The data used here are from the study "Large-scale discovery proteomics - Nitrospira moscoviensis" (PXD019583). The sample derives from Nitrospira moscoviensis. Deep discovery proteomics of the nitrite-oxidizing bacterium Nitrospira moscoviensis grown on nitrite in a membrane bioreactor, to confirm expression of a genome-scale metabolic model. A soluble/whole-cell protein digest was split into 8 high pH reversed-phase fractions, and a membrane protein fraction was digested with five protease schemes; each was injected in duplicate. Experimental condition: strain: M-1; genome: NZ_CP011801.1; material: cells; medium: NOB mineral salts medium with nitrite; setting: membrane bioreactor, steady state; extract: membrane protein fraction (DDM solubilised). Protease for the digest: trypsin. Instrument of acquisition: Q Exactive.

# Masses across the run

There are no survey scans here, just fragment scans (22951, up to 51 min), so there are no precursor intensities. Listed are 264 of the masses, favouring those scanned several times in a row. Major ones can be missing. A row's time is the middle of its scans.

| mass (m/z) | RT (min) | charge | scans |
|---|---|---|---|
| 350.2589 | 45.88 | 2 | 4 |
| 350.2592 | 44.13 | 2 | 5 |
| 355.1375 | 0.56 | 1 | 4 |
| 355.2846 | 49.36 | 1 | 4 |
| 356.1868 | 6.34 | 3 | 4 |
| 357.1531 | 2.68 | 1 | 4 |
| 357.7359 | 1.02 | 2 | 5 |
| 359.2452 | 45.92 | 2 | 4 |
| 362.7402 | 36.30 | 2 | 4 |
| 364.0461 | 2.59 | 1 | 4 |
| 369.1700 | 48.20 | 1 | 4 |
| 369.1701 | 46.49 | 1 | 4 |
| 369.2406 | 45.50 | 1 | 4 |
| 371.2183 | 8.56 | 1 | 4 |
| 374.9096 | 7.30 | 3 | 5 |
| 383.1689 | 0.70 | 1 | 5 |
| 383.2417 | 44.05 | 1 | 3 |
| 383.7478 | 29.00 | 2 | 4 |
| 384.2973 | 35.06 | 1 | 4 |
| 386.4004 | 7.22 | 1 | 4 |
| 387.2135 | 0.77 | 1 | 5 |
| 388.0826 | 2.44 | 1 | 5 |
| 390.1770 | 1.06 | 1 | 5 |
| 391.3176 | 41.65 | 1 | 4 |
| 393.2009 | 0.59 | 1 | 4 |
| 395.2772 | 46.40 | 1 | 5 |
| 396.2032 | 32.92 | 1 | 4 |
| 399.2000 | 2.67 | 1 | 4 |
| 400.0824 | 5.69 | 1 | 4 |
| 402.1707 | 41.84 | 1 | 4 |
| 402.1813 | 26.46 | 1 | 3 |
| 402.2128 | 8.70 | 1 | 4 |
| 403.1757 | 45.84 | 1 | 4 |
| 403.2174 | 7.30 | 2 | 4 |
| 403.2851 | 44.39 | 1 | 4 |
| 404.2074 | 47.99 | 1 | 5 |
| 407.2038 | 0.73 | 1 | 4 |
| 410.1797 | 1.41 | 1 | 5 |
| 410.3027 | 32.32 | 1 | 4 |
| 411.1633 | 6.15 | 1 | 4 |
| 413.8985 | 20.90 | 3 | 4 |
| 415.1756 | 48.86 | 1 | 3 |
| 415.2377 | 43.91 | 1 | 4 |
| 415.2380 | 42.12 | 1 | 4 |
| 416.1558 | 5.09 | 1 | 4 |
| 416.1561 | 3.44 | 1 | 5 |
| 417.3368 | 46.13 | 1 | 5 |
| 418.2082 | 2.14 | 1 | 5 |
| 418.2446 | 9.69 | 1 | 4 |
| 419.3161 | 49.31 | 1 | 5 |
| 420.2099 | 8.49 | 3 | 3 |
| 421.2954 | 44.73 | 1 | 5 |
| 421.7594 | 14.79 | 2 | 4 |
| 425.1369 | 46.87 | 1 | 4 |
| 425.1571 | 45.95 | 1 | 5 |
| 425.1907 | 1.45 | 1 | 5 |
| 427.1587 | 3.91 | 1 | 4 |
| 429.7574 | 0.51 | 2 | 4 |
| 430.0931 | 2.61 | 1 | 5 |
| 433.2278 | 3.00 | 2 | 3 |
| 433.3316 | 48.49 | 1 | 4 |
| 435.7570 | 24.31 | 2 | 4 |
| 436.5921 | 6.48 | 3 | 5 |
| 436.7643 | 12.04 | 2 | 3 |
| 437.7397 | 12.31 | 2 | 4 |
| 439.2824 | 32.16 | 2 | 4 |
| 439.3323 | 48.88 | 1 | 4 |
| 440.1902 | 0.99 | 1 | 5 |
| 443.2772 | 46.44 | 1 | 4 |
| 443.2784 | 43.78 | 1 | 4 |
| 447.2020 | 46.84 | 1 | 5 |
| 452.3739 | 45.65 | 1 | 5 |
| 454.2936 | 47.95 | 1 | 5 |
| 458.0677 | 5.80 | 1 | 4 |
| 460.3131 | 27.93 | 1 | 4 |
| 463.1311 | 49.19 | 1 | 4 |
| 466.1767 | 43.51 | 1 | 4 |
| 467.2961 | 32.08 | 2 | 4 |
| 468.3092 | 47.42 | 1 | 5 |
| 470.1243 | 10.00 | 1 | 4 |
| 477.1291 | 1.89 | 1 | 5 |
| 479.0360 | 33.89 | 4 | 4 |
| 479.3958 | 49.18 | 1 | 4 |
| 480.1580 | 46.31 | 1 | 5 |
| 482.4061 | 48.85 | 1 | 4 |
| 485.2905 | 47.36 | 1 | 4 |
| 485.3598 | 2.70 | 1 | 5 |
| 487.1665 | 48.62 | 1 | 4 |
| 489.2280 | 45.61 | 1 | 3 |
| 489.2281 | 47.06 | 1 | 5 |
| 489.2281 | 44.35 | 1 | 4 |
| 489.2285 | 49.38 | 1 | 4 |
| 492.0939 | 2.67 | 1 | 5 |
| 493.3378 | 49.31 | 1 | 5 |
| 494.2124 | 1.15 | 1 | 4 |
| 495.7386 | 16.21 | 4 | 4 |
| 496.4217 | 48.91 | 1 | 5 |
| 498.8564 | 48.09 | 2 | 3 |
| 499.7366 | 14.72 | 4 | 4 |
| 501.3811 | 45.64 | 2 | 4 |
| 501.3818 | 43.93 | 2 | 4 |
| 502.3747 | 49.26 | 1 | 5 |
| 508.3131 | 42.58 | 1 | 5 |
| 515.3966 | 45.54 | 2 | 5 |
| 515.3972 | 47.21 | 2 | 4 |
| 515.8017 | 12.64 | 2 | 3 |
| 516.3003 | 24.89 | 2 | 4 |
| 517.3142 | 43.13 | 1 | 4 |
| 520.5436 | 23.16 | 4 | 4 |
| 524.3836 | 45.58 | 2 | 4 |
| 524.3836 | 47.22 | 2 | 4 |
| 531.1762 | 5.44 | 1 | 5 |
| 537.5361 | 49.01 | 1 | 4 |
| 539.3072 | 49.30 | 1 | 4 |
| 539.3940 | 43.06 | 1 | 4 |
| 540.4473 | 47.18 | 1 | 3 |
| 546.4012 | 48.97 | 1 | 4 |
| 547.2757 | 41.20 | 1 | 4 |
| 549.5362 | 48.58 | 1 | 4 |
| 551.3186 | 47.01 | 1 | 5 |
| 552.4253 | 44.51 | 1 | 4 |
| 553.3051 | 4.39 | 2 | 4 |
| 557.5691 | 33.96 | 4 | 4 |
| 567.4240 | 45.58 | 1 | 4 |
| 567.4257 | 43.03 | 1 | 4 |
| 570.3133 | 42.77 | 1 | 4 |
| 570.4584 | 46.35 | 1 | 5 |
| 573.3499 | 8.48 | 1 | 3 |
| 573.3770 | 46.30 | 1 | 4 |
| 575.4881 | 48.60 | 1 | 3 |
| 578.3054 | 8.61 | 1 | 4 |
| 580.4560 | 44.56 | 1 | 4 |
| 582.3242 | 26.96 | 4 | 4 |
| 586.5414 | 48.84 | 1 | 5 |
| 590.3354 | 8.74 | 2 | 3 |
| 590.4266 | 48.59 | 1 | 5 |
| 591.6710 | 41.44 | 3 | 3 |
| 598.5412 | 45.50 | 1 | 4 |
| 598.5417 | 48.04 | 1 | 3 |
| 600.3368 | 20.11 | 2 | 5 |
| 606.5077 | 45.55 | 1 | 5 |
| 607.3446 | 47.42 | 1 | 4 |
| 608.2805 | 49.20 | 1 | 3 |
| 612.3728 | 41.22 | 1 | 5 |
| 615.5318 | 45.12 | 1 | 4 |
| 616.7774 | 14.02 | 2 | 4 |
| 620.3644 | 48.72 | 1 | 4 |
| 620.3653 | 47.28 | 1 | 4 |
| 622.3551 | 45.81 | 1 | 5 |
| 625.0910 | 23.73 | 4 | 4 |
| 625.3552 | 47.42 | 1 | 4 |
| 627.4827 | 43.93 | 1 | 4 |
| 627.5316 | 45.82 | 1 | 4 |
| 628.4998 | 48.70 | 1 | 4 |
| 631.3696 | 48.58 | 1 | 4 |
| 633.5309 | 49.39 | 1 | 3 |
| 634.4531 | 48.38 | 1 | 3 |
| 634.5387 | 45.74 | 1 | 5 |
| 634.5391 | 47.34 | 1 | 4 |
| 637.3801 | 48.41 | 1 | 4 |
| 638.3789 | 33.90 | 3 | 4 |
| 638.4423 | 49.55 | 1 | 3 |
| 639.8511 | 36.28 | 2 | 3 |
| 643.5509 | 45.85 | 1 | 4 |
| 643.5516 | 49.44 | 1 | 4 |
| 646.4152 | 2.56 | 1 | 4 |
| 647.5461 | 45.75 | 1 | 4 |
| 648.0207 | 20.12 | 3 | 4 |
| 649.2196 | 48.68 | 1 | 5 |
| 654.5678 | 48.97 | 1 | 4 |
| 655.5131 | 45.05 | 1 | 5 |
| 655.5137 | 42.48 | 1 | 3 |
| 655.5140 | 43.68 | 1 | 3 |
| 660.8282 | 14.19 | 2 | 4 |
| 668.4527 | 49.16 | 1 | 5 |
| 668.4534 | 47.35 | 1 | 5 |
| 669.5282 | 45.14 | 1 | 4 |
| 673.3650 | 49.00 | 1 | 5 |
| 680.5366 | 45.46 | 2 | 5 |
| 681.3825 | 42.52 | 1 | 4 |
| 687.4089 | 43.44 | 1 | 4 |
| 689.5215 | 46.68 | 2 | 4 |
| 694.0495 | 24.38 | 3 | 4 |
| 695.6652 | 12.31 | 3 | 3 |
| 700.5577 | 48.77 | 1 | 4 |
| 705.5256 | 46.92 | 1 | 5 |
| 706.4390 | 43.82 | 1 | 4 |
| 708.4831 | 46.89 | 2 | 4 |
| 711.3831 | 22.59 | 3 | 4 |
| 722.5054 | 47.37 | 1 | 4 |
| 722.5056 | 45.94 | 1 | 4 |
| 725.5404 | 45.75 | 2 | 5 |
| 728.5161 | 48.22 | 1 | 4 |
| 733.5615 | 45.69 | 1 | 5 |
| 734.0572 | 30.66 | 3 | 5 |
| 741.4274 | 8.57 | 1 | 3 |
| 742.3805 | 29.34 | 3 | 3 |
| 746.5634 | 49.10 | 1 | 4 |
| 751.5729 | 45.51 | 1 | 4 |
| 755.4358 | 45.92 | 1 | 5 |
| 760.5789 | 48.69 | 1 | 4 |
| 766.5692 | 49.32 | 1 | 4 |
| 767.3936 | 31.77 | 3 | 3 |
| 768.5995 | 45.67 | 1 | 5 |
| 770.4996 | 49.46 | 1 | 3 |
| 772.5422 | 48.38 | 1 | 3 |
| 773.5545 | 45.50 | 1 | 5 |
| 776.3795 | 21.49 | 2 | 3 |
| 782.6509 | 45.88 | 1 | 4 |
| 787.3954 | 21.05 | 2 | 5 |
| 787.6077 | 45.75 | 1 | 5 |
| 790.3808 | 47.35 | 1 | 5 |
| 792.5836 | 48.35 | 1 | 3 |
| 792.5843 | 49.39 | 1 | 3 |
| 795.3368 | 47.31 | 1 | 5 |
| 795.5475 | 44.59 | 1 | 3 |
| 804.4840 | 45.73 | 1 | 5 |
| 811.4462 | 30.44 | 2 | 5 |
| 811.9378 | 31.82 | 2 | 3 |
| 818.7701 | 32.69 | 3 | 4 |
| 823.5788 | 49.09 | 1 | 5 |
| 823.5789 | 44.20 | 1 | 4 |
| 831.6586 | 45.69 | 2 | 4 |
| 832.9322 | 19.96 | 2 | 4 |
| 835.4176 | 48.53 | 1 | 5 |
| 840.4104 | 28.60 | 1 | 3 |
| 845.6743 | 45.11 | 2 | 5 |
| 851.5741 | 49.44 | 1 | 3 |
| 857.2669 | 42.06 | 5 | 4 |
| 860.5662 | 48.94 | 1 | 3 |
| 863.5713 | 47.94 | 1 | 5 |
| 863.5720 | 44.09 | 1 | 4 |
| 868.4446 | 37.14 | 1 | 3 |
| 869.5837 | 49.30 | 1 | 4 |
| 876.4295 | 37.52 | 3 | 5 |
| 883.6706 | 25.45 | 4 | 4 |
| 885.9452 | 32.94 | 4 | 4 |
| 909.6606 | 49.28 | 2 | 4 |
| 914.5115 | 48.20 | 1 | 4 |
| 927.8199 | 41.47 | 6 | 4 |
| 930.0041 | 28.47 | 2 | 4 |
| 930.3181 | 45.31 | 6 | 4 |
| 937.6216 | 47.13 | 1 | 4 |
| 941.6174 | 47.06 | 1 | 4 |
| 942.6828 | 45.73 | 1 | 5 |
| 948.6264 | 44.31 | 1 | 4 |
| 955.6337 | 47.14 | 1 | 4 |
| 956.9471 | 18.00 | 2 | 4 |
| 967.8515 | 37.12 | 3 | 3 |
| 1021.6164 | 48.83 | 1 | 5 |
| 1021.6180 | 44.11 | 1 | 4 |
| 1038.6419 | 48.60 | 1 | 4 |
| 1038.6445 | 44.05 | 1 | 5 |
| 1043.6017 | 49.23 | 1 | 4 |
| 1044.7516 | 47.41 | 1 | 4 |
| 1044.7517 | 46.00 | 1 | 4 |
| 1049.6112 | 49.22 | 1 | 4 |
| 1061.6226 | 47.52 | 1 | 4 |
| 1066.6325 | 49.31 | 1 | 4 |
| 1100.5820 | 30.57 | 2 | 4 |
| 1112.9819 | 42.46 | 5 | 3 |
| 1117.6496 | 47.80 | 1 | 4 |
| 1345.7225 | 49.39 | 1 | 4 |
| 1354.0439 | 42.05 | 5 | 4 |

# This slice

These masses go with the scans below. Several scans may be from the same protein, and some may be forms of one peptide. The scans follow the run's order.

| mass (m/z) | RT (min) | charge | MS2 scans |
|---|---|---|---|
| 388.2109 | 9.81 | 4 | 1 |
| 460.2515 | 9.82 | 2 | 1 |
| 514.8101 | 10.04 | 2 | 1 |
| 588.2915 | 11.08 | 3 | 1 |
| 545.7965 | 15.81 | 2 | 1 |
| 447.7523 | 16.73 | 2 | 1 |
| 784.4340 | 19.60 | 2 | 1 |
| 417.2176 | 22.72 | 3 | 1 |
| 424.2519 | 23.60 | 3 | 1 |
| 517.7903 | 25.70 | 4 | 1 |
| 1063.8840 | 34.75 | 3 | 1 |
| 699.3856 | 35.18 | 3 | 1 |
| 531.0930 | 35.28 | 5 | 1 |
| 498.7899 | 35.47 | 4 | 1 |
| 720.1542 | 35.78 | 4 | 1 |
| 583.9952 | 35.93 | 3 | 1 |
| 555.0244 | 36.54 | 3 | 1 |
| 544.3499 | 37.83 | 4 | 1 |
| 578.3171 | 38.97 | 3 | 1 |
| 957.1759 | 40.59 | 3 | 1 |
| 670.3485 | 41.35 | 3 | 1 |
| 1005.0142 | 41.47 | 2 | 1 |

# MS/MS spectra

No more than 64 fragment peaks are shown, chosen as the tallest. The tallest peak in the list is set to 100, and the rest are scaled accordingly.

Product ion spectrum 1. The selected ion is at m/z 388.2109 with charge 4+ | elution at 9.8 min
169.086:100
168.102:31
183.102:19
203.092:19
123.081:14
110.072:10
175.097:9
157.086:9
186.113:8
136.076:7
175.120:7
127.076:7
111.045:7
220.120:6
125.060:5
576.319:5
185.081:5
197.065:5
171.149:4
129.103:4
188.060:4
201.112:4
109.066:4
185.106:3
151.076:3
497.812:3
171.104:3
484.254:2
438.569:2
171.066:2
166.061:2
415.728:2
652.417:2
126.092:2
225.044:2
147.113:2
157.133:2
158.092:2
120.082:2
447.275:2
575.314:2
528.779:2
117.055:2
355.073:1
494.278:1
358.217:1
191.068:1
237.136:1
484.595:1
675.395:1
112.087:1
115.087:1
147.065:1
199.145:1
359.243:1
Labelled peaks:
| m/z | ion |
|---|---|
| 175.12 | y1+ +R |
| 359.24 | y3+ +AL |
| 358.22 | y6++ +RAE |
| 415.73 | y7++ +D |
| 528.78 | y9++ +PE |
| 438.57 | y11+++ +TR |
| 484.25 | y12+++ +H |
| 237.14 | b2+ +VH |
| 494.28 | b4+ +TR |
| 158.09 | y1-NH3+ |
| 110.07 | imm H |
| 112.09 | imm R-NH3 |
Interpretation: VHTRPEDRAEALR 90%

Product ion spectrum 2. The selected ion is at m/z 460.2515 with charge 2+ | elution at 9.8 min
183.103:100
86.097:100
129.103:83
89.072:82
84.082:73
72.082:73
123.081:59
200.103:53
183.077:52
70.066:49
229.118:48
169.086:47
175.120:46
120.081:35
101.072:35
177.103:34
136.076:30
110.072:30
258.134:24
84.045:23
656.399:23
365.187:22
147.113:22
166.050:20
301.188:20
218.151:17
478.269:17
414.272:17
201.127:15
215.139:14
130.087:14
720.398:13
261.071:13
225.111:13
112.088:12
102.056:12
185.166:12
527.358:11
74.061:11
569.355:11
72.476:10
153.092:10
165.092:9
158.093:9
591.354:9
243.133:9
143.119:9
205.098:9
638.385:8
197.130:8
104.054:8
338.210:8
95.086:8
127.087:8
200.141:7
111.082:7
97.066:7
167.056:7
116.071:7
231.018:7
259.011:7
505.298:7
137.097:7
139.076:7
Labelled peaks:
| m/z | ion |
|---|---|
| 147.11 | y1+ +K |
| 218.15 | y2+ +A |
| 365.19 | y3+ +M(ox) |
| 478.27 | y4+ +L |
| 591.35 | y5+ +I |
| 720.40 | y6+ +E |
| 200.10 | b2+ +AQ |
| 129.10 | y1-H2O+ |
| 130.09 | y1-NH3+ |
| 200.14 | y2-H2O+ |
| 301.19 | y3-CH4SO+ |
| 414.27 | y4-CH4SO+ |
| 527.36 | y5-CH4SO+ |
| 656.40 | y6-CH4SO+ |
| 183.08 | b2-NH3+ |
| 84.05 | imm E-H2O |
| 84.08 | imm K-NH3 |
| 86.10 | imm L/I |
| 101.07 | imm Q |
| 102.06 | imm E |
| 104.05 | imm M |
Interpretation: AQEILM(ox)AK 99%

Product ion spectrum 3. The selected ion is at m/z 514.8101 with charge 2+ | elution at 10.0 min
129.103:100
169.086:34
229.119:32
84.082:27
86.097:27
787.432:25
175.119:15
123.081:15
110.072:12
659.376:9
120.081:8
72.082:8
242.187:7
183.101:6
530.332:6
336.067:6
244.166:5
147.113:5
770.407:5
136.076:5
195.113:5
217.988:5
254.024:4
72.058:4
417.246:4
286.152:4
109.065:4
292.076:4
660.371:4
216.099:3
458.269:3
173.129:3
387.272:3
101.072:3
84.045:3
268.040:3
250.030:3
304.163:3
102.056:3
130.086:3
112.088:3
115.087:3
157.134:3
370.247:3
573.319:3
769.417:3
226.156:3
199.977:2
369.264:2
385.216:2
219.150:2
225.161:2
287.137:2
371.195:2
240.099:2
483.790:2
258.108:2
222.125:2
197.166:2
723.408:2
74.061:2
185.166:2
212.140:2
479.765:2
Labelled peaks:
| m/z | ion |
|---|---|
| 175.12 | y1+ +R |
| 304.16 | y2+ +E |
| 417.25 | y3+ +I |
| 530.33 | y4+ +I |
| 659.38 | y5+ +E |
| 787.43 | y6+ +Q |
| 458.27 | y7++ +K |
| 242.19 | b2+ +LK |
| 370.25 | b3+ +Q |
| 286.15 | y2-H2O+ |
| 287.14 | y2-NH3+ |
| 769.42 | y6-H2O+ |
| 770.41 | y6-NH3+ |
| 385.22 | y6-H2O++ |
| 225.16 | b2-NH3+ |
| 371.20 | int QEI |
| 84.05 | imm E-H2O |
| 84.08 | imm K-NH3 |
| 86.10 | imm L/I |
| 101.07 | imm Q |
| 102.06 | imm E |
| 112.09 | imm R-NH3 |
Interpretation: LKQEIIER 99%

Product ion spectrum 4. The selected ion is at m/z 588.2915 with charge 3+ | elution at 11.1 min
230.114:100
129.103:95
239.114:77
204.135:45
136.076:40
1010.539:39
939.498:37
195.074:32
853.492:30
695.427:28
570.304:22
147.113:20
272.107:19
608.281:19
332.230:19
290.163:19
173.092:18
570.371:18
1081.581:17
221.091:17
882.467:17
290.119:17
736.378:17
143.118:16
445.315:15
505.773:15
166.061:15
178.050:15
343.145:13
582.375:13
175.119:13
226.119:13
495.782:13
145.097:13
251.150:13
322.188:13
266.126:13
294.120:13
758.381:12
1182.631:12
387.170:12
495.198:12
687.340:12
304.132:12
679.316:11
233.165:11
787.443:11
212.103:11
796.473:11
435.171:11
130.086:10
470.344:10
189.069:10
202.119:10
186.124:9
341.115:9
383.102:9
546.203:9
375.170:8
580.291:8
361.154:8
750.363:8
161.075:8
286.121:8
Labelled peaks:
| m/z | ion |
|---|---|
| 147.11 | y1+ +K |
| 204.14 | y2+ +G |
| 332.23 | y3+ +K |
| 445.32 | y4+ +L |
| 582.38 | y5+ +H |
| 882.47 | y8+ +GQD |
| 939.50 | y9+ +G |
| 1010.54 | y10+ +A |
| 505.77 | y10++ |
| 1081.58 | y11+ +A |
| 1182.63 | y12+ +T |
| 230.11 | b2+ +TQ |
| 129.10 | y1-H2O+ |
| 130.09 | y1-NH3+ |
| 186.12 | y2-H2O+ |
| 758.38 | y15-H2O++ |
| 212.10 | b2-H2O+ |
| 375.17 | b3-H2O+ |
| 202.12 | a2+ |
| 272.11 | int GMT-H2O |
| 286.12 | int MTA-H2O |
| 290.12 | int GMT |
| 304.13 | int MTA |
| 361.15 | int GMTA |
| 136.08 | imm Y |
Interpretation: TQYGMTAAGGQDHLKGK 99%

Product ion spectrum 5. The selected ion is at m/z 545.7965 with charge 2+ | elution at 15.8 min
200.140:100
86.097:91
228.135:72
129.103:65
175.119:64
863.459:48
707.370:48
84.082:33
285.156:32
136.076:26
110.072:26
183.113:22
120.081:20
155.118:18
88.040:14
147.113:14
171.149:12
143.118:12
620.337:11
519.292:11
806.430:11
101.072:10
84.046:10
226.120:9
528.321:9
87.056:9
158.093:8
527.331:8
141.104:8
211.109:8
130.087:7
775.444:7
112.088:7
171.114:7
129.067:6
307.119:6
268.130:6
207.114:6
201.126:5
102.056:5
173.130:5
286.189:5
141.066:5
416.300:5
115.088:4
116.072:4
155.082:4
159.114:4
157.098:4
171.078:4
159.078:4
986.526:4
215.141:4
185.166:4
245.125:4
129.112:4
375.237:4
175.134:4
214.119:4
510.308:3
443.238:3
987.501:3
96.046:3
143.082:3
Labelled peaks:
| m/z | ion |
|---|---|
| 175.12 | y1+ +R |
| 375.24 | y3+ +LS |
| 519.29 | y5+ +GS |
| 620.34 | y6+ +T |
| 707.37 | y7+ +S |
| 863.46 | y9+ +GV |
| 228.14 | b2+ +NL |
| 285.16 | b3+ +G |
| 158.09 | y1-NH3+ |
| 245.13 | y2-NH3+ |
| 211.11 | b2-NH3+ |
| 268.13 | b3-NH3+ |
| 87.06 | a1+ |
| 200.14 | a2+ |
| 129.10 | int GV-CO |
| 141.07 | int TG-H2O |
| 143.12 | int LG-CO |
| 157.10 | int GV |
| 159.08 | int TG |
| 171.11 | int LG |
| 86.10 | imm L/I |
| 112.09 | imm R-NH3 |
Interpretation: NLGVSTGSLSR 99%

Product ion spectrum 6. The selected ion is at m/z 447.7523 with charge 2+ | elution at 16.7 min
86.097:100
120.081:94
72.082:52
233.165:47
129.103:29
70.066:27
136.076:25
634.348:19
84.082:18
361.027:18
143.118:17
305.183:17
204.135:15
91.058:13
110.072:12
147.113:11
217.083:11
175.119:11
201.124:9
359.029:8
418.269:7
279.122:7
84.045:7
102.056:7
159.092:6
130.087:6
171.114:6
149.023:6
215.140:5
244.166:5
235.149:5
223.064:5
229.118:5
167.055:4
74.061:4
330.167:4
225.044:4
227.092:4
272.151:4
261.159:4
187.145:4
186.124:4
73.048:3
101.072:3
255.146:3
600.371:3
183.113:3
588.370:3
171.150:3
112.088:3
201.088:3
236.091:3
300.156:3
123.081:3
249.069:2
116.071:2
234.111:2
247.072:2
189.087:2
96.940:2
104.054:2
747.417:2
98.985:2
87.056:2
Labelled peaks:
| m/z | ion |
|---|---|
| 147.11 | y1+ +K |
| 204.14 | y2+ +G |
| 305.18 | y3+ +T |
| 418.27 | y4+ +L |
| 634.35 | y6+ +SE |
| 747.42 | y7+ +I |
| 261.16 | b2+ +FI |
| 129.10 | y1-H2O+ |
| 130.09 | y1-NH3+ |
| 186.12 | y2-H2O+ |
| 201.12 | y4-NH3++ |
| 233.17 | a2+ |
| 187.15 | int LT-CO |
| 189.09 | int SE-CO |
| 215.14 | int LT |
| 217.08 | int SE |
| 330.17 | int ISE |
| 74.06 | imm T |
| 84.05 | imm E-H2O |
| 84.08 | imm K-NH3 |
| 86.10 | imm L/I |
| 102.06 | imm E |
| 120.08 | imm F |
Interpretation: FISELTGK 99%

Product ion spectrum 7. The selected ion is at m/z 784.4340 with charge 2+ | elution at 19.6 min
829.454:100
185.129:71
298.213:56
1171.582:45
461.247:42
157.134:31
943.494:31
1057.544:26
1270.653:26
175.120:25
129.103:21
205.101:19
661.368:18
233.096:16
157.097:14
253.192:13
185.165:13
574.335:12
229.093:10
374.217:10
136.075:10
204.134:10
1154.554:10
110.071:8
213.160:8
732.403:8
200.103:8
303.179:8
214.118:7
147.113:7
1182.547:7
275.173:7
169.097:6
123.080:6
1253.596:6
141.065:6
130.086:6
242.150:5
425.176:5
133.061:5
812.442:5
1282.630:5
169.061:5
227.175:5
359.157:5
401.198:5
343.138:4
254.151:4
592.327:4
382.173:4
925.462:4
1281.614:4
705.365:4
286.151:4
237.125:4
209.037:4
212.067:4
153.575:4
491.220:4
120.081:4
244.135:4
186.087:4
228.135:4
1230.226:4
Labelled peaks:
| m/z | ion |
|---|---|
| 175.12 | y1+ +R |
| 303.18 | y2+ +Q |
| 374.22 | y3+ +A |
| 461.25 | y4+ +S |
| 574.34 | y5+ +I |
| 661.37 | y6+ +S |
| 732.40 | y7+ +A |
| 829.45 | y8+ +P |
| 943.49 | y9+ +N |
| 1057.54 | y10+ +N |
| 1171.58 | y11+ +N |
| 1270.65 | y12+ +V |
| 185.13 | b2+ +AL |
| 298.21 | b3+ +I |
| 286.15 | y2-NH3+ |
| 1154.55 | y11-NH3+ |
| 157.13 | a2+ |
| 169.10 | int PA |
| 185.17 | int IV-CO |
| 200.10 | int AQ |
| 213.16 | int IV |
| 214.12 | int VN |
| 227.18 | int LI |
| 229.09 | int NN |
| 343.14 | int NNN |
Interpretation: ALIVNNNPASISAQR 99%

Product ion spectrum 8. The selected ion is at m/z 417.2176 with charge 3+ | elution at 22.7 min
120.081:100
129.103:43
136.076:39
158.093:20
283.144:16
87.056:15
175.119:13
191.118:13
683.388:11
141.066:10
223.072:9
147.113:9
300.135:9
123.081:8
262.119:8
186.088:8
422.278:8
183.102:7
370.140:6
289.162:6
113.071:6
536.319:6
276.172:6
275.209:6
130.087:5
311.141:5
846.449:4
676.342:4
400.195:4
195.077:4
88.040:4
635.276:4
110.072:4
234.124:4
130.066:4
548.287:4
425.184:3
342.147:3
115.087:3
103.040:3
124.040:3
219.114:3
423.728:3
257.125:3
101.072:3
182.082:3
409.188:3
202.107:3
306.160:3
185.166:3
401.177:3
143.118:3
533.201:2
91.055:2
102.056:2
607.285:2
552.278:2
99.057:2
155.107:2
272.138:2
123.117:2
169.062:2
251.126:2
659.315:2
Labelled peaks:
| m/z | ion |
|---|---|
| 147.11 | y1+ +K |
| 275.21 | y2+ +K |
| 422.28 | y3+ +F |
| 536.32 | y4+ +N |
| 683.39 | y5+ +F |
| 846.45 | y6+ +Y |
| 423.73 | y6++ |
| 186.09 | b2+ +NA |
| 257.13 | b3+ +A |
| 552.28 | b9++ |
| 129.10 | y1-H2O+ |
| 130.09 | y1-NH3+ |
| 169.06 | b2-NH3+ |
| 87.06 | a1+ |
| 158.09 | a2+ |
| 191.12 | int AF-CO |
| 219.11 | int AF |
| 234.12 | int FN-CO |
| 262.12 | int FN |
| 276.17 | int FK |
| 283.14 | int FY-CO |
| 311.14 | int FY |
| 409.19 | int FNF |
| 425.18 | int YFN |
| 120.08 | imm F |
| 136.08 | imm Y |
Interpretation: NAAFYFNFKK 99%

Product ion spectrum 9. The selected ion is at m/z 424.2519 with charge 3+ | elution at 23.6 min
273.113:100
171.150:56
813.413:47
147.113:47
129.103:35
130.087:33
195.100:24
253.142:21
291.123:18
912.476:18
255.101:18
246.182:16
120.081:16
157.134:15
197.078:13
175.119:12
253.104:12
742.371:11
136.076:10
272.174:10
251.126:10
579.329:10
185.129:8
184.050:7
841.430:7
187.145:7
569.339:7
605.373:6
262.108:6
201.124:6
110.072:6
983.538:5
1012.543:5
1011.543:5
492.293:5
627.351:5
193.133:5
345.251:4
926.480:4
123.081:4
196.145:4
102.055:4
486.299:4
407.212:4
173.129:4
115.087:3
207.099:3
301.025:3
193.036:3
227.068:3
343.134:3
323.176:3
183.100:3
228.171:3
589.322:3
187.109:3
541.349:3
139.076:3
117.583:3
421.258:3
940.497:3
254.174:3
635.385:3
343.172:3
Labelled peaks:
| m/z | ion |
|---|---|
| 147.11 | y1+ +K |
| 246.18 | y2+ +V |
| 345.25 | y3+ +V |
| 173.13 | y3++ |
| 589.32 | y5+ +ED |
| 486.30 | y8++ +RLL |
| 579.33 | y10++ +AD |
| 185.13 | b2+ +LA |
| 569.34 | b5+ +DRL |
| 129.10 | y1-H2O+ |
| 130.09 | y1-NH3+ |
| 228.17 | y2-H2O+ |
| 157.13 | a2+ |
| 541.35 | a5+ |
| 343.17 | int ADR |
| 102.06 | imm E |
Interpretation: LADRLLEDVVK 99%

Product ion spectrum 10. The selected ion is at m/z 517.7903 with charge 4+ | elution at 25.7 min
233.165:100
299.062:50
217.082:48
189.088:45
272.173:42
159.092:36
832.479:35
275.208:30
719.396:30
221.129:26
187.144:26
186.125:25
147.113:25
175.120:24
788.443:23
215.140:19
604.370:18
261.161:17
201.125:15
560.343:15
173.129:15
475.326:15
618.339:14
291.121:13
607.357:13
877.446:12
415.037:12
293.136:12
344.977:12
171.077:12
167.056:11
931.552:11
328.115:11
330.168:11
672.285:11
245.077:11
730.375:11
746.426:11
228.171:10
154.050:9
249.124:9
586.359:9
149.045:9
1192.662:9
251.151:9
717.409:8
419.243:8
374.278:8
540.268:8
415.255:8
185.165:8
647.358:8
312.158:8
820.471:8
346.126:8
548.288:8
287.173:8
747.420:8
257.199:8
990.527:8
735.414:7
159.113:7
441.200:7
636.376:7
Labelled peaks:
| m/z | ion |
|---|---|
| 147.11 | y1+ +K |
| 275.21 | y2+ +K |
| 374.28 | y3+ +V |
| 475.33 | y4+ +T |
| 159.11 | y4+++ |
| 604.37 | y5+ +E |
| 719.40 | y6+ +D |
| 832.48 | y7+ +L |
| 931.55 | y8+ +V |
| 1192.66 | y10+ +NF |
| 261.16 | b2+ +FI |
| 990.53 | b9+ |
| 257.20 | y2-H2O+ |
| 586.36 | y5-H2O+ |
| 730.38 | b7-H2O+ |
| 233.17 | a2+ |
| 287.17 | int TGK |
| 312.16 | int ISE-H2O |
| 328.12 | int DET-H2O |
| 330.17 | int ISE |
| 346.13 | int DET |
Interpretation: FISELTGKNFVLDETVKK 99%

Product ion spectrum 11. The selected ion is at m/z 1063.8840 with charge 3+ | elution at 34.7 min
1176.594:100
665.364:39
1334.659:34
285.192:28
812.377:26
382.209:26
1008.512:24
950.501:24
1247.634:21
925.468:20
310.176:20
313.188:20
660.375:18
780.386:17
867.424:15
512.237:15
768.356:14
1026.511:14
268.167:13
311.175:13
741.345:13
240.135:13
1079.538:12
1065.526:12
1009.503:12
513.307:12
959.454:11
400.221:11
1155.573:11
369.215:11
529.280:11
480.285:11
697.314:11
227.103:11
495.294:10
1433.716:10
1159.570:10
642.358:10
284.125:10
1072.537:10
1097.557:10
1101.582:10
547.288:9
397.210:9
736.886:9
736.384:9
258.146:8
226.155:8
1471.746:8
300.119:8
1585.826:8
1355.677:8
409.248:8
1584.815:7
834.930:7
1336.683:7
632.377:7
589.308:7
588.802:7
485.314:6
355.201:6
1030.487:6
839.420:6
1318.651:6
Labelled peaks:
| m/z | ion |
|---|---|
| 310.18 | y2+ +YK |
| 409.25 | y3+ +V |
| 480.29 | y4+ +A |
| 665.36 | y6+ +GQ |
| 780.39 | y7+ +D |
| 950.50 | y9+ +GI |
| 1079.54 | y10+ +E |
| 1176.59 | y11+ +P |
| 588.80 | y11++ |
| 1247.63 | y12+ +A |
| 1334.66 | y13+ +S |
| 1433.72 | y14+ +V |
| 313.19 | b4+ |
| 400.22 | b5+ +S |
| 513.31 | b6+ +L |
| 660.38 | b7+ +F |
| 1101.58 | b11+ |
| 1471.75 | b15+ |
| 736.38 | b15++ |
| 1584.82 | b16+ +L |
| 1355.68 | b28++ |
| 1159.57 | y11-NH3+ |
| 382.21 | b5-H2O+ |
| 495.29 | b6-H2O+ |
| 642.36 | b7-H2O+ |
| 834.93 | b17-NH3++ |
| 285.19 | a4+ |
| 485.31 | a6+ |
| 632.38 | a7+ |
| 226.16 | int PK |
| 227.10 | int PE |
| 240.14 | int KE-H2O |
| 258.15 | int KE |
| 284.13 | int PEG |
| 300.12 | int PSD |
| 355.20 | int PKE |
| 397.21 | int PEGI |
| 512.24 | int PEGID |
| 589.31 | y11++ M+1 |
| 736.89 | b15++ M+1 |
| 1585.83 | b16+ M+1 |
Interpretation: AAGLSLFPKESPSDALTAVSAPEGIDGQAVYK 99%

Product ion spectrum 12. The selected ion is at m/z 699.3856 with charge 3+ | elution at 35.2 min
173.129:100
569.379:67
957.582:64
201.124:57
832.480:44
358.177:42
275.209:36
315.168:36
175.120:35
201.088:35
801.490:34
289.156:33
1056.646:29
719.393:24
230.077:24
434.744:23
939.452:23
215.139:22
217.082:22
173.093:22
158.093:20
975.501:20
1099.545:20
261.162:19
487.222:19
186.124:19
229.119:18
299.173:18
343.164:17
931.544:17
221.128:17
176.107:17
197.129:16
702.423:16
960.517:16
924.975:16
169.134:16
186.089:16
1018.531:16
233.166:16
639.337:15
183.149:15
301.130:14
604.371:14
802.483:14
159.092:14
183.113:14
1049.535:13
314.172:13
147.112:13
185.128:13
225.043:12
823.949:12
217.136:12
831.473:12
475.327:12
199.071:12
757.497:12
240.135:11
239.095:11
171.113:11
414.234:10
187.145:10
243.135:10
Compared with scan 10, this peptide measures about 28.00 Da heavier. Recurring here: that scan's y1+, y2+, y4+, y5+, y6+, y7+ and y8+. Moved by the same mass: scan 10's b2+ to 289.16, b9+ to 1018.53.
Labelled peaks:
| m/z | ion |
|---|---|
| 147.11 | y1+ +K |
| 275.21 | y2+ +K |
| 475.33 | y4+ +TV |
| 604.37 | y5+ +E |
| 719.39 | y6+ +D |
| 832.48 | y7+ +L |
| 931.54 | y8+ +V |
| 289.16 | b2+ +(fo)-FI |
| 1018.53 | b9+ |
| 975.50 | b17++ |
| 358.18 | b3-H2O+ |
| 487.22 | b4-H2O+ |
| 261.16 | a2+ |
Interpretation: (fo)-FISELTGKNFVLDETVKK 80%

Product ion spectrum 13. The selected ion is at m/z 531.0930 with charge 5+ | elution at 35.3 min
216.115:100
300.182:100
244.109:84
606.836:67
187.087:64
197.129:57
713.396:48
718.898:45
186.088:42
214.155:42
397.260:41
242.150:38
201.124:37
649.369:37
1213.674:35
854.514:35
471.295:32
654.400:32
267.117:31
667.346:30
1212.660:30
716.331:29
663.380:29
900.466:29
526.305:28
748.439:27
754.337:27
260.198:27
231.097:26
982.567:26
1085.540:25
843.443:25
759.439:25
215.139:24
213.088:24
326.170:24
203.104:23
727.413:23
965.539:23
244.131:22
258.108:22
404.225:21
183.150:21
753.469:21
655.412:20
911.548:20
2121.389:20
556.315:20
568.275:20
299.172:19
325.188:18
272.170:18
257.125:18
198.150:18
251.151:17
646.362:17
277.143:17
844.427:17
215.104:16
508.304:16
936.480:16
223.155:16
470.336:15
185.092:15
Labelled peaks:
| m/z | ion |
|---|---|
| 260.20 | y2+ +IK |
| 397.26 | y3+ +H |
| 526.31 | y4+ +E |
| 654.40 | y5+ +K |
| 753.47 | y6+ +V |
| 854.51 | y7+ +T |
| 982.57 | y8+ +Q |
| 556.32 | y9++ +E |
| 1212.66 | y10+ +T |
| 606.84 | y10++ |
| 663.38 | y11++ +I |
| 727.41 | y12++ +Q |
| 244.11 | b2+ +GW |
| 716.33 | b6+ |
| 900.47 | b8+ +IA |
| 1085.54 | b10+ +NA |
| 965.54 | y8-NH3+ |
| 718.90 | y12-NH3++ |
| 216.12 | a2+ |
| 257.13 | int ANA |
| 299.17 | int IAN |
| 1213.67 | y10+ M+1 |
Interpretation: GWTNKEIANALQITEQTVKEHIK 99%

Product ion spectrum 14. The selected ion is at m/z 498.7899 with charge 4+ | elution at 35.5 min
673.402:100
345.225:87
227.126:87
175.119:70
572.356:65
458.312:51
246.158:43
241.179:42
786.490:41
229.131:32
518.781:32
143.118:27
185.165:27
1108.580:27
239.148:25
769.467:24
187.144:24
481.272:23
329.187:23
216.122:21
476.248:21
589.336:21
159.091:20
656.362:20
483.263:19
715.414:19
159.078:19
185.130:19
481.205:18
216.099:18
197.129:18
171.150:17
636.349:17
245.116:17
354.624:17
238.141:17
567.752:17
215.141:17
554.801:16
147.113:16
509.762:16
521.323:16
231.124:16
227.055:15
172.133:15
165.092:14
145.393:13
Labelled peaks:
| m/z | ion |
|---|---|
| 175.12 | y1+ +R |
| 246.16 | y2+ +A |
| 345.23 | y3+ +V |
| 458.31 | y4+ +L |
| 572.36 | y5+ +N |
| 673.40 | y6+ +T |
| 786.49 | y7+ +L |
| 636.35 | b6+ |
| 483.26 | b9++ +TDL |
| 518.78 | b10++ +A |
| 229.13 | y2-NH3+ |
| 769.47 | y7-NH3+ |
| 509.76 | b10-H2O++ |
| 185.13 | int LA |
| 187.14 | int LT-CO |
| 197.13 | int LT-H2O |
| 215.14 | int LT |
| 216.10 | int TN |
| 329.19 | int LTN |
Interpretation: LKHAN(deam)ATDLAAVLTNLVAR 85%

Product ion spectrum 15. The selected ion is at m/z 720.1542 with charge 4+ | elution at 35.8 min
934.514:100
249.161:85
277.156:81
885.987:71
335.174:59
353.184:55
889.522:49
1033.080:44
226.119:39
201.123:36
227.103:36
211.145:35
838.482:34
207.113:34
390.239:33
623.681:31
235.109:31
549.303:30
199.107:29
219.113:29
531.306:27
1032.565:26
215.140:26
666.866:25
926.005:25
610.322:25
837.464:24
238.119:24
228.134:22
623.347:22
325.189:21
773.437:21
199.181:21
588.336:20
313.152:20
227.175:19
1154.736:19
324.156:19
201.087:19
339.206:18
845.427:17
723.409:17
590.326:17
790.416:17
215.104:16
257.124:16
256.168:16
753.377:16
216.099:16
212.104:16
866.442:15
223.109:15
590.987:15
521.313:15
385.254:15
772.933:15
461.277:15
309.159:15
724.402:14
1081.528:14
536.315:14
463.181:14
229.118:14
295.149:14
Labelled peaks:
| m/z | ion |
|---|---|
| 790.42 | y6+ |
| 610.32 | y10++ |
| 666.87 | y11++ +L |
| 723.41 | y12++ +L |
| 772.93 | y13++ +V |
| 837.46 | y14++ +E |
| 885.99 | y15++ +P |
| 590.99 | y15+++ |
| 934.51 | y16++ +P |
| 623.35 | y16+++ |
| 1032.57 | y18++ +PV |
| 277.16 | b2+ +YL |
| 390.24 | b3+ +L |
| 461.28 | b4+ +A |
| 295.15 | y2-NH3+ |
| 926.01 | y16-NH3++ |
| 249.16 | a2+ |
| 226.12 | int APG |
| 324.16 | int PPE |
| 339.21 | int LAPG |
| 353.18 | int PGPT |
| 549.30 | int PGPTPV |
| 623.68 | y16+++ M+1 |
| 773.44 | y13++ M+1 |
Interpretation: YLLAPGPTPVPPEVLLAMARPMIHHR selected as M+1 90%

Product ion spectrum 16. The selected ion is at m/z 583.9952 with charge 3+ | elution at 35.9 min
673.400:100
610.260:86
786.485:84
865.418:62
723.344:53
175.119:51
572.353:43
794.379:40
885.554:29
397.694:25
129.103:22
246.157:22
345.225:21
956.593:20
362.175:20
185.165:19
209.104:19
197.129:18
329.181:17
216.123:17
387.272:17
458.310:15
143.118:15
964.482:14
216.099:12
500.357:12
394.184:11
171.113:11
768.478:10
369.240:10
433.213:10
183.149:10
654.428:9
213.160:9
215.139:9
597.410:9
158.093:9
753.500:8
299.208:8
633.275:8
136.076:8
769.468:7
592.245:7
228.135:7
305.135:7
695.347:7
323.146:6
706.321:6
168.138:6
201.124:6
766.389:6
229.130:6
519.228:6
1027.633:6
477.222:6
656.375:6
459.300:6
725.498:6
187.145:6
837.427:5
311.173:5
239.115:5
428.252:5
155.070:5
Relative to scan 14, the neutral mass is about 242.17 Da lighter. The peaks in common include that scan's y1+, y2+, y3+, y4+, y5+, y6+ and y7+. Moved by the same mass, divided by the ion's charge: that scan's b6+ to 394.18 (b4+ here), b9++ to 362.18 (b7++ here), b10++ to 397.69 (b8++ here).
Labelled peaks:
| m/z | ion |
|---|---|
| 175.12 | y1+ +R |
| 246.16 | y2+ +A |
| 345.23 | y3+ +V |
| 458.31 | y4+ +L |
| 572.35 | y5+ +N |
| 673.40 | y6+ +T |
| 786.49 | y7+ +L |
| 885.55 | y8+ +V |
| 956.59 | y9+ +A |
| 1027.63 | y10+ +A |
| 209.10 | b2+ +HA |
| 323.15 | b3+ +N |
| 394.18 | b4+ +A |
| 610.26 | b6+ +TD |
| 723.34 | b7+ +L |
| 362.18 | b7++ |
| 794.38 | b8+ +A |
| 397.69 | b8++ |
| 865.42 | b9+ +A |
| 433.21 | b9++ |
| 964.48 | b10+ +V |
| 158.09 | y1-NH3+ |
| 229.13 | y2-NH3+ |
| 656.38 | y6-NH3+ |
| 768.48 | y7-H2O+ |
| 305.14 | b3-H2O+ |
| 477.22 | b5-H2O+ |
| 239.12 | b5-H2O++ |
| 592.25 | b6-H2O+ |
| 706.32 | b7-NH3+ |
| 695.35 | a7+ |
| 766.39 | a8+ |
| 837.43 | a9+ |
| 143.12 | int AV-CO |
| 171.11 | int AV |
| 185.17 | int VL-CO |
| 187.15 | int LT-CO |
| 197.13 | int LT-H2O |
| 213.16 | int VL |
| 215.14 | int LT |
| 216.10 | int TN |
| 228.14 | int NL |
| 311.17 | int LTN-H2O |
| 329.18 | int LTN |
| 428.25 | int VLTN |
Interpretation: HANATDLAAVLTNLVAR 99%

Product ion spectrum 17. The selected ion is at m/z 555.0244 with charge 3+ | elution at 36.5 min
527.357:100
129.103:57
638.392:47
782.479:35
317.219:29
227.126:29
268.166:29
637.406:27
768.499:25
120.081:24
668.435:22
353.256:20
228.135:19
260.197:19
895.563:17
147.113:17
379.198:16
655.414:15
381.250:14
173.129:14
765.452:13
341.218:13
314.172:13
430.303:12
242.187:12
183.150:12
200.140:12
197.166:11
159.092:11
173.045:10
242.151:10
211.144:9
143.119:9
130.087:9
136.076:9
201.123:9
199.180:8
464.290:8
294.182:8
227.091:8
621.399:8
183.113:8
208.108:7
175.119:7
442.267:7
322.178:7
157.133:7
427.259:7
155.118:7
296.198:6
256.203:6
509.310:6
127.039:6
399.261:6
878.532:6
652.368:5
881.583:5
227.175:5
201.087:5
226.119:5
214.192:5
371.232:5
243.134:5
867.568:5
Labelled peaks:
| m/z | ion |
|---|---|
| 147.11 | y1+ +K |
| 260.20 | y2+ +I |
| 317.22 | y3+ +G |
| 430.30 | y4+ +L |
| 527.36 | y5+ +P |
| 655.41 | y6+ +Q |
| 768.50 | y7+ +L |
| 881.58 | y8+ +L |
| 242.19 | b2+ +KI |
| 371.23 | b3+ +E |
| 442.27 | b4+ +A |
| 668.44 | b6+ +II |
| 782.48 | b7+ +N |
| 895.56 | b8+ +L |
| 129.10 | y1-H2O+ |
| 130.09 | y1-NH3+ |
| 638.39 | y6-NH3+ |
| 765.45 | b7-NH3+ |
| 878.53 | b8-NH3+ |
| 214.19 | a2+ |
| 867.57 | a8+ |
| 183.15 | int PL-CO |
| 199.18 | int II-CO |
| 200.14 | int IN-CO |
| 201.09 | int EA |
| 211.14 | int PL |
| 226.12 | int QP |
| 227.18 | int II |
| 228.14 | int IN |
| 242.15 | int LQ |
| 243.13 | int IE |
| 268.17 | int PLG |
| 314.17 | int IEA |
| 341.22 | int IIN |
| 381.25 | int PLGI |
| 427.26 | int IEAI |
Interpretation: KIEAIINLLQPLGIK 99%

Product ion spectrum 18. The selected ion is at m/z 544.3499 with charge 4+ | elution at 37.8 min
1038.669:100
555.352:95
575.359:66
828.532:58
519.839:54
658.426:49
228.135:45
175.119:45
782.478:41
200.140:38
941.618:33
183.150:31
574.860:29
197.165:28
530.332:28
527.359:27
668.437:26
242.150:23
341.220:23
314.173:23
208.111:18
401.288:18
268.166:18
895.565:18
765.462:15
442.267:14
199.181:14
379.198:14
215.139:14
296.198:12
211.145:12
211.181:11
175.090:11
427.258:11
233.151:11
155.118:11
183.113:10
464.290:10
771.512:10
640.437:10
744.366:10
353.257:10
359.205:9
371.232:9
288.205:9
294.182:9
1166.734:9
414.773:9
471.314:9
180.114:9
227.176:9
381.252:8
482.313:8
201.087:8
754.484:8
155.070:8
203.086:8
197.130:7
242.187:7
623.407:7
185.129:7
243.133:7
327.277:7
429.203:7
Compared with scan 17, the neutral mass is about 511.32 Da heavier. Shared peaks include that scan's b2+, b3+, b4+, b6+, b7+ and b8+. Shifted by that mass: scan 17's y1+ to 658.43 (y5+ here), y2+ to 771.51 (y6+ here), y3+ to 828.53 (y7+ here), y4+ to 941.62 (y8+ here), y5+ to 1038.67 (y9+ here).
Labelled peaks:
| m/z | ion |
|---|---|
| 175.12 | y1+ +R |
| 288.21 | y2+ +I |
| 401.29 | y3+ +L |
| 530.33 | y4+ +E |
| 658.43 | y5+ +K |
| 771.51 | y6+ +I |
| 828.53 | y7+ +G |
| 414.77 | y7++ |
| 941.62 | y8+ +L |
| 471.31 | y8++ |
| 1038.67 | y9+ +P |
| 519.84 | y9++ |
| 1166.73 | y10+ +Q |
| 242.19 | b2+ +KI |
| 371.23 | b3+ +E |
| 442.27 | b4+ +A |
| 555.35 | b5+ +I |
| 668.44 | b6+ +I |
| 782.48 | b7+ +N |
| 895.57 | b8+ +L |
| 754.48 | y6-NH3+ |
| 574.86 | y10-H2O++ |
| 575.36 | y10-NH3++ |
| 765.46 | b7-NH3+ |
| 527.36 | a5+ |
| 640.44 | a6+ |
| 183.15 | int PL-CO |
| 185.13 | int AI |
| 199.18 | int II-CO |
| 200.14 | int IN-CO |
| 201.09 | int EA |
| 211.15 | int PL |
| 215.14 | int IE-CO |
| 227.18 | int II |
| 228.14 | int IN |
| 242.15 | int LQ |
| 243.13 | int IE |
| 268.17 | int PLG |
| 314.17 | int IEA |
| 341.22 | int IIN |
| 381.25 | int PLGI |
| 427.26 | int IEAI |
Interpretation: KIEAIINLLQPLGIKELIR 99%

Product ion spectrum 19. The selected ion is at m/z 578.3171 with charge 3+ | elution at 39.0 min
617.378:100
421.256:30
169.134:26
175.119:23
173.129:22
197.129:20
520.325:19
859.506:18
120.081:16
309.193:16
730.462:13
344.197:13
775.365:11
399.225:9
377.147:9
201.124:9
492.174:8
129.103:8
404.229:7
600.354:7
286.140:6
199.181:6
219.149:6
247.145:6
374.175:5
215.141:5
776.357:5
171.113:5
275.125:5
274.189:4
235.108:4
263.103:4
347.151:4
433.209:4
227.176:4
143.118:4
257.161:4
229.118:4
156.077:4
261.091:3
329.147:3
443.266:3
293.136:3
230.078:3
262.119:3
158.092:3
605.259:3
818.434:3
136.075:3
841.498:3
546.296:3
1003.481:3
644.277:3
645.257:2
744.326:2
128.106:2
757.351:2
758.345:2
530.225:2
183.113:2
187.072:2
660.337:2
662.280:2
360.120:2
Labelled peaks:
| m/z | ion |
|---|---|
| 175.12 | y1+ +R |
| 274.19 | y2+ +V |
| 421.26 | y3+ +F |
| 520.33 | y4+ +V |
| 617.38 | y5+ +P |
| 309.19 | y5++ |
| 730.46 | y6+ +I |
| 859.51 | y7+ +E |
| 171.11 | b2+ +IG |
| 399.23 | b4+ +LD |
| 546.30 | b5+ +F |
| 660.34 | b6+ +N |
| 775.37 | b7+ +D |
| 1003.48 | b9+ +VE |
| 158.09 | y1-NH3+ |
| 257.16 | y2-NH3+ |
| 404.23 | y3-NH3+ |
| 600.35 | y5-NH3+ |
| 841.50 | y7-H2O+ |
| 757.35 | b7-H2O+ |
| 143.12 | a2+ |
| 169.13 | int PV-CO |
| 197.13 | int PV |
| 201.12 | int LD-CO |
| 219.15 | int VF-CO |
| 229.12 | int LD |
| 230.08 | int ND |
| 235.11 | int DF-CO |
| 247.15 | int VF |
| 262.12 | int FN |
| 263.10 | int DF |
| 286.14 | int GLD |
| 329.15 | int NDV |
| 344.20 | int PVF |
| 377.15 | int DFN |
| 433.21 | int GLDF |
| 443.27 | int PVFV |
| 492.17 | int DFND |
| 120.08 | imm F |
Interpretation: IGLDFNDVEIPVFVR 99%

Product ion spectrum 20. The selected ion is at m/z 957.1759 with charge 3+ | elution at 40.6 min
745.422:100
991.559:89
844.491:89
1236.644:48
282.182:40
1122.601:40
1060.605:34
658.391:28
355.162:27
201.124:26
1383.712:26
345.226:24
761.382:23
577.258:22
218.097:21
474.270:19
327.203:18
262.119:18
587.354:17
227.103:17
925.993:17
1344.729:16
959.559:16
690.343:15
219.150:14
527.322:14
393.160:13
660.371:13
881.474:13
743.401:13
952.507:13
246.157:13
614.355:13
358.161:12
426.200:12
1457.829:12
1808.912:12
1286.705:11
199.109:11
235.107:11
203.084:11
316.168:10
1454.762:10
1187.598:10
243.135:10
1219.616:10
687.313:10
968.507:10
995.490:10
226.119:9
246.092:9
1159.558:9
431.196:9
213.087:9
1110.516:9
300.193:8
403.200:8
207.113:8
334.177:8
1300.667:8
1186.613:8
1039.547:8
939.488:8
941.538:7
Labelled peaks:
| m/z | ion |
|---|---|
| 246.16 | y2+ +AR |
| 345.23 | y3+ +V |
| 474.27 | y4+ +E |
| 587.35 | y5+ +L |
| 658.39 | y6+ +A |
| 745.42 | y7+ +S |
| 844.49 | y8+ +V |
| 991.56 | y9+ +F |
| 1122.60 | y10+ +M |
| 1236.64 | y11+ +N |
| 1383.71 | y12+ +F |
| 1454.76 | y13+ +A |
| 1808.91 | y16+ +PEQ |
| 201.12 | b2+ +IS |
| 300.19 | b3+ +V |
| 959.56 | b9+ |
| 1060.61 | b10+ +T |
| 1286.71 | b12+ +PE |
| 743.40 | b14++ +QA |
| 939.49 | b17++ +FNM |
| 1219.62 | y11-NH3+ |
| 282.18 | b3-H2O+ |
| 199.11 | int PT |
| 207.11 | int FS-CO |
| 218.10 | int NM-CO |
| 227.10 | int PE |
| 235.11 | int FS |
| 243.14 | int LE |
| 246.09 | int NM |
| 262.12 | int FN |
| 316.17 | int SVF-H2O |
| 327.20 | int PTK |
| 334.18 | int SVF |
| 355.16 | int PEQ |
| 393.16 | int FNM |
| 426.20 | int PEQA |
| 527.32 | int PTKVT |
| 687.31 | int PEQAFN |
Interpretation: ISVFSPTKVTPEQAFNMFVSALEVAR selected as M+1 99%

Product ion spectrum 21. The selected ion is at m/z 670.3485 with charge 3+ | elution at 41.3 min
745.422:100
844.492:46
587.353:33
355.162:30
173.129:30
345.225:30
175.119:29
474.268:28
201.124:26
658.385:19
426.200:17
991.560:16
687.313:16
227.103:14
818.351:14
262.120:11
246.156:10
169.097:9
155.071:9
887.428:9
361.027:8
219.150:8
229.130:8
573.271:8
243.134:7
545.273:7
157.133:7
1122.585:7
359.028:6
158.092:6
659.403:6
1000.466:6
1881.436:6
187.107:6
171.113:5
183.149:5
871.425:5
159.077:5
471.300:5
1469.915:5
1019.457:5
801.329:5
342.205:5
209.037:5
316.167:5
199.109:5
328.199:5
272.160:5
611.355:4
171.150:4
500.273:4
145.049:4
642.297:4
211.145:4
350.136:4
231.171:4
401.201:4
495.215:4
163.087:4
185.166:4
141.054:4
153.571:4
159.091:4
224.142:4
Labelled peaks:
| m/z | ion |
|---|---|
| 175.12 | y1+ +R |
| 246.16 | y2+ +A |
| 345.23 | y3+ +V |
| 474.27 | y4+ +E |
| 587.35 | y5+ +L |
| 658.39 | y6+ +A |
| 745.42 | y7+ +S |
| 844.49 | y8+ +V |
| 991.56 | y9+ +F |
| 201.12 | b2+ +VT |
| 887.43 | b8+ |
| 158.09 | y1-NH3+ |
| 229.13 | y2-NH3+ |
| 328.20 | y3-NH3+ |
| 1000.47 | b9-H2O+ |
| 173.13 | a2+ |
| 159.08 | int SA |
| 169.10 | int VS-H2O |
| 171.11 | int VA |
| 187.11 | int VS |
| 199.11 | int TP |
| 227.10 | int PE |
| 243.13 | int LE |
| 262.12 | int FN |
| 272.16 | int SAL |
| 342.21 | int LEV |
| 355.16 | int PEQ |
| 401.20 | int SALE |
| 426.20 | int PEQA |
| 573.27 | int PEQAF |
| 687.31 | int PEQAFN |
Interpretation: VTPEQAFNMFVSALEVAR 99%

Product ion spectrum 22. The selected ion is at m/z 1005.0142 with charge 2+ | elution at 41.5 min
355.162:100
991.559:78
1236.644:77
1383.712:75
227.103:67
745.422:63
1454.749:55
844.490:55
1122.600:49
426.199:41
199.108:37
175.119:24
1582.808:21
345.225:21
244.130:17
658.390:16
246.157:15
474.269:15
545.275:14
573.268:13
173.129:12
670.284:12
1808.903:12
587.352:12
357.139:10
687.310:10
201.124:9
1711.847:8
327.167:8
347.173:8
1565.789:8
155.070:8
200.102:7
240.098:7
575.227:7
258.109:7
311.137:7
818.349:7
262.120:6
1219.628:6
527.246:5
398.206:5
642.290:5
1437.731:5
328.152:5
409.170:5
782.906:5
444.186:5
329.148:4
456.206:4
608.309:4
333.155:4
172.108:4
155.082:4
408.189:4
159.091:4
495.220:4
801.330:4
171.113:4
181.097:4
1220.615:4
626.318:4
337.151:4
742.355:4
Same neutral mass as scan 21, in a different charge state and at about the same time. Shared peaks include scan 21's y2+, y3+, y4+, y5+, y6+, y7+, y8+ and y9+.
Labelled peaks:
| m/z | ion |
|---|---|
| 175.12 | y1+ +R |
| 246.16 | y2+ +A |
| 345.23 | y3+ +V |
| 474.27 | y4+ +E |
| 587.35 | y5+ +L |
| 658.39 | y6+ +A |
| 745.42 | y7+ +S |
| 844.49 | y8+ +V |
| 991.56 | y9+ +F |
| 1122.60 | y10+ +M |
| 1236.64 | y11+ +N |
| 1383.71 | y12+ +F |
| 1454.75 | y13+ +A |
| 1582.81 | y14+ +Q |
| 1711.85 | y15+ +E |
| 1808.90 | y16+ +P |
| 201.12 | b2+ +VT |
| 626.32 | b6+ |
| 1437.73 | y13-NH3+ |
| 1565.79 | y14-NH3+ |
| 782.91 | y14-H2O++ |
| 608.31 | b6-H2O+ |
| 173.13 | a2+ |
| 171.11 | int VA |
| 172.11 | int QA-CO |
| 181.10 | int TP-H2O |
| 199.11 | int TP |
| 200.10 | int QA |
| 227.10 | int PE |
| 240.10 | int EQ-H2O |
| 258.11 | int EQ |
| 262.12 | int FN |
| 311.14 | int EQA-H2O |
| 328.15 | int TPE |
| 329.15 | int EQA |
| 333.16 | int AFN |
| 337.15 | int PEQ-H2O |
| 347.17 | int QAF |
| 355.16 | int PEQ |
| 426.20 | int PEQA |
| 573.27 | int PEQAF |
| 687.31 | int PEQAFN |
Interpretation: VTPEQAFNMFVSALEVAR 99%

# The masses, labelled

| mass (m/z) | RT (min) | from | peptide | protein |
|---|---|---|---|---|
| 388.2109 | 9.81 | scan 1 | VHTRPEDRAEALR | ilvH |
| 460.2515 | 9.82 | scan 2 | AQEILM(ox)AK | sgaA |
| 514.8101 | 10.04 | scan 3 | LKQEIIER | Putative general secretion pathway protein D (A0A0K2GJ26) |
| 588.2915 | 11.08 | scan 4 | TQYGMTAAGGQDHLKGK | sgaA |
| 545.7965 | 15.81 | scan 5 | NLGVSTGSLSR | fliC |
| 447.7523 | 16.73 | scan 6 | FISELTGK | Putative general secretion pathway protein D (A0A0K2GJ26) |
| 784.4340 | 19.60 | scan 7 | ALIVNNNPASISAQR | fliC |
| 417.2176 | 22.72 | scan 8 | NAAFYFNFKK | sgaA |
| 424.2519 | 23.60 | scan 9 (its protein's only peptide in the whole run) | LADRLLEDVVK | Uncharacterized protein (A0A0K2GCQ1) (rests on one peptide) |
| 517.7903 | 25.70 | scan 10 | FISELTGKNFVLDETVKK | Putative general secretion pathway protein D (A0A0K2GJ26) |
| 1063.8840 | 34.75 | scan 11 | AAGLSLFPKESPSDALTAVSAPEGIDGQAVYK | sgaA |
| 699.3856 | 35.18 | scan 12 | (fo)-FISELTGKNFVLDETVKK (uncertain) | Putative general secretion pathway protein D (A0A0K2GJ26), if the peptide is right |
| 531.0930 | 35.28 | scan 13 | GWTNKEIANALQITEQTVKEHIK | HTH luxR-type domain-containing protein (A0A0K2GFT1) |
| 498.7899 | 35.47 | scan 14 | LKHAN(deam)ATDLAAVLTNLVAR | Putative general secretion pathway protein D (A0A0K2GJ26) |
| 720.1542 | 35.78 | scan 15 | YLLAPGPTPVPPEVLLAMARPMIHHR selected as M+1 | sgaA |
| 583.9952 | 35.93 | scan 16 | HANATDLAAVLTNLVAR | Putative general secretion pathway protein D (A0A0K2GJ26) |
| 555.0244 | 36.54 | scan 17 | KIEAIINLLQPLGIK | ilvH |
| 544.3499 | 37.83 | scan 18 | KIEAIINLLQPLGIKELIR | ilvH |
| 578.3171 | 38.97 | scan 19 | IGLDFNDVEIPVFVR | Putative general secretion pathway protein D (A0A0K2GJ26) |
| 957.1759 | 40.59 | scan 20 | ISVFSPTKVTPEQAFNMFVSALEVAR selected as M+1 | Putative general secretion pathway protein D (A0A0K2GJ26) |
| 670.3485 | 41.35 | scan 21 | VTPEQAFNMFVSALEVAR | Putative general secretion pathway protein D (A0A0K2GJ26) |
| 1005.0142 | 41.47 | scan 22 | VTPEQAFNMFVSALEVAR | Putative general secretion pathway protein D (A0A0K2GJ26) |

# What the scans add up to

- Scans 1, 17 and 18: 3 peptides of Acetolactate synthase small subunit (ilvH, A0A0K2G8V2). These scans cover residues 91-103 and 130-148 of its 172 residues.
- Scans 2, 4, 8, 11 and 15: 5 peptides of Serine-glyoxylate transaminase (sgaA, A0A0K2GGS4). These scans cover residues 5-30, 217-226, 280-311, 315-331 and 373-380 of its 380 residues.
- Scans 3, 6, 10, 14, 16, 19, 20, 21 and 22: 8 peptides of Putative general secretion pathway protein D (NITMOv2_4575, A0A0K2GJ26). These scans cover residues 88-120, 125-150, 179-197 and 541-548 of its 567 residues. Scan 12 may belong here too.
- Scans 5 and 7: 2 peptides of Flagellin (fliC, A0A0K2GCI5). These scans cover residues 2-27 of its 274 residues.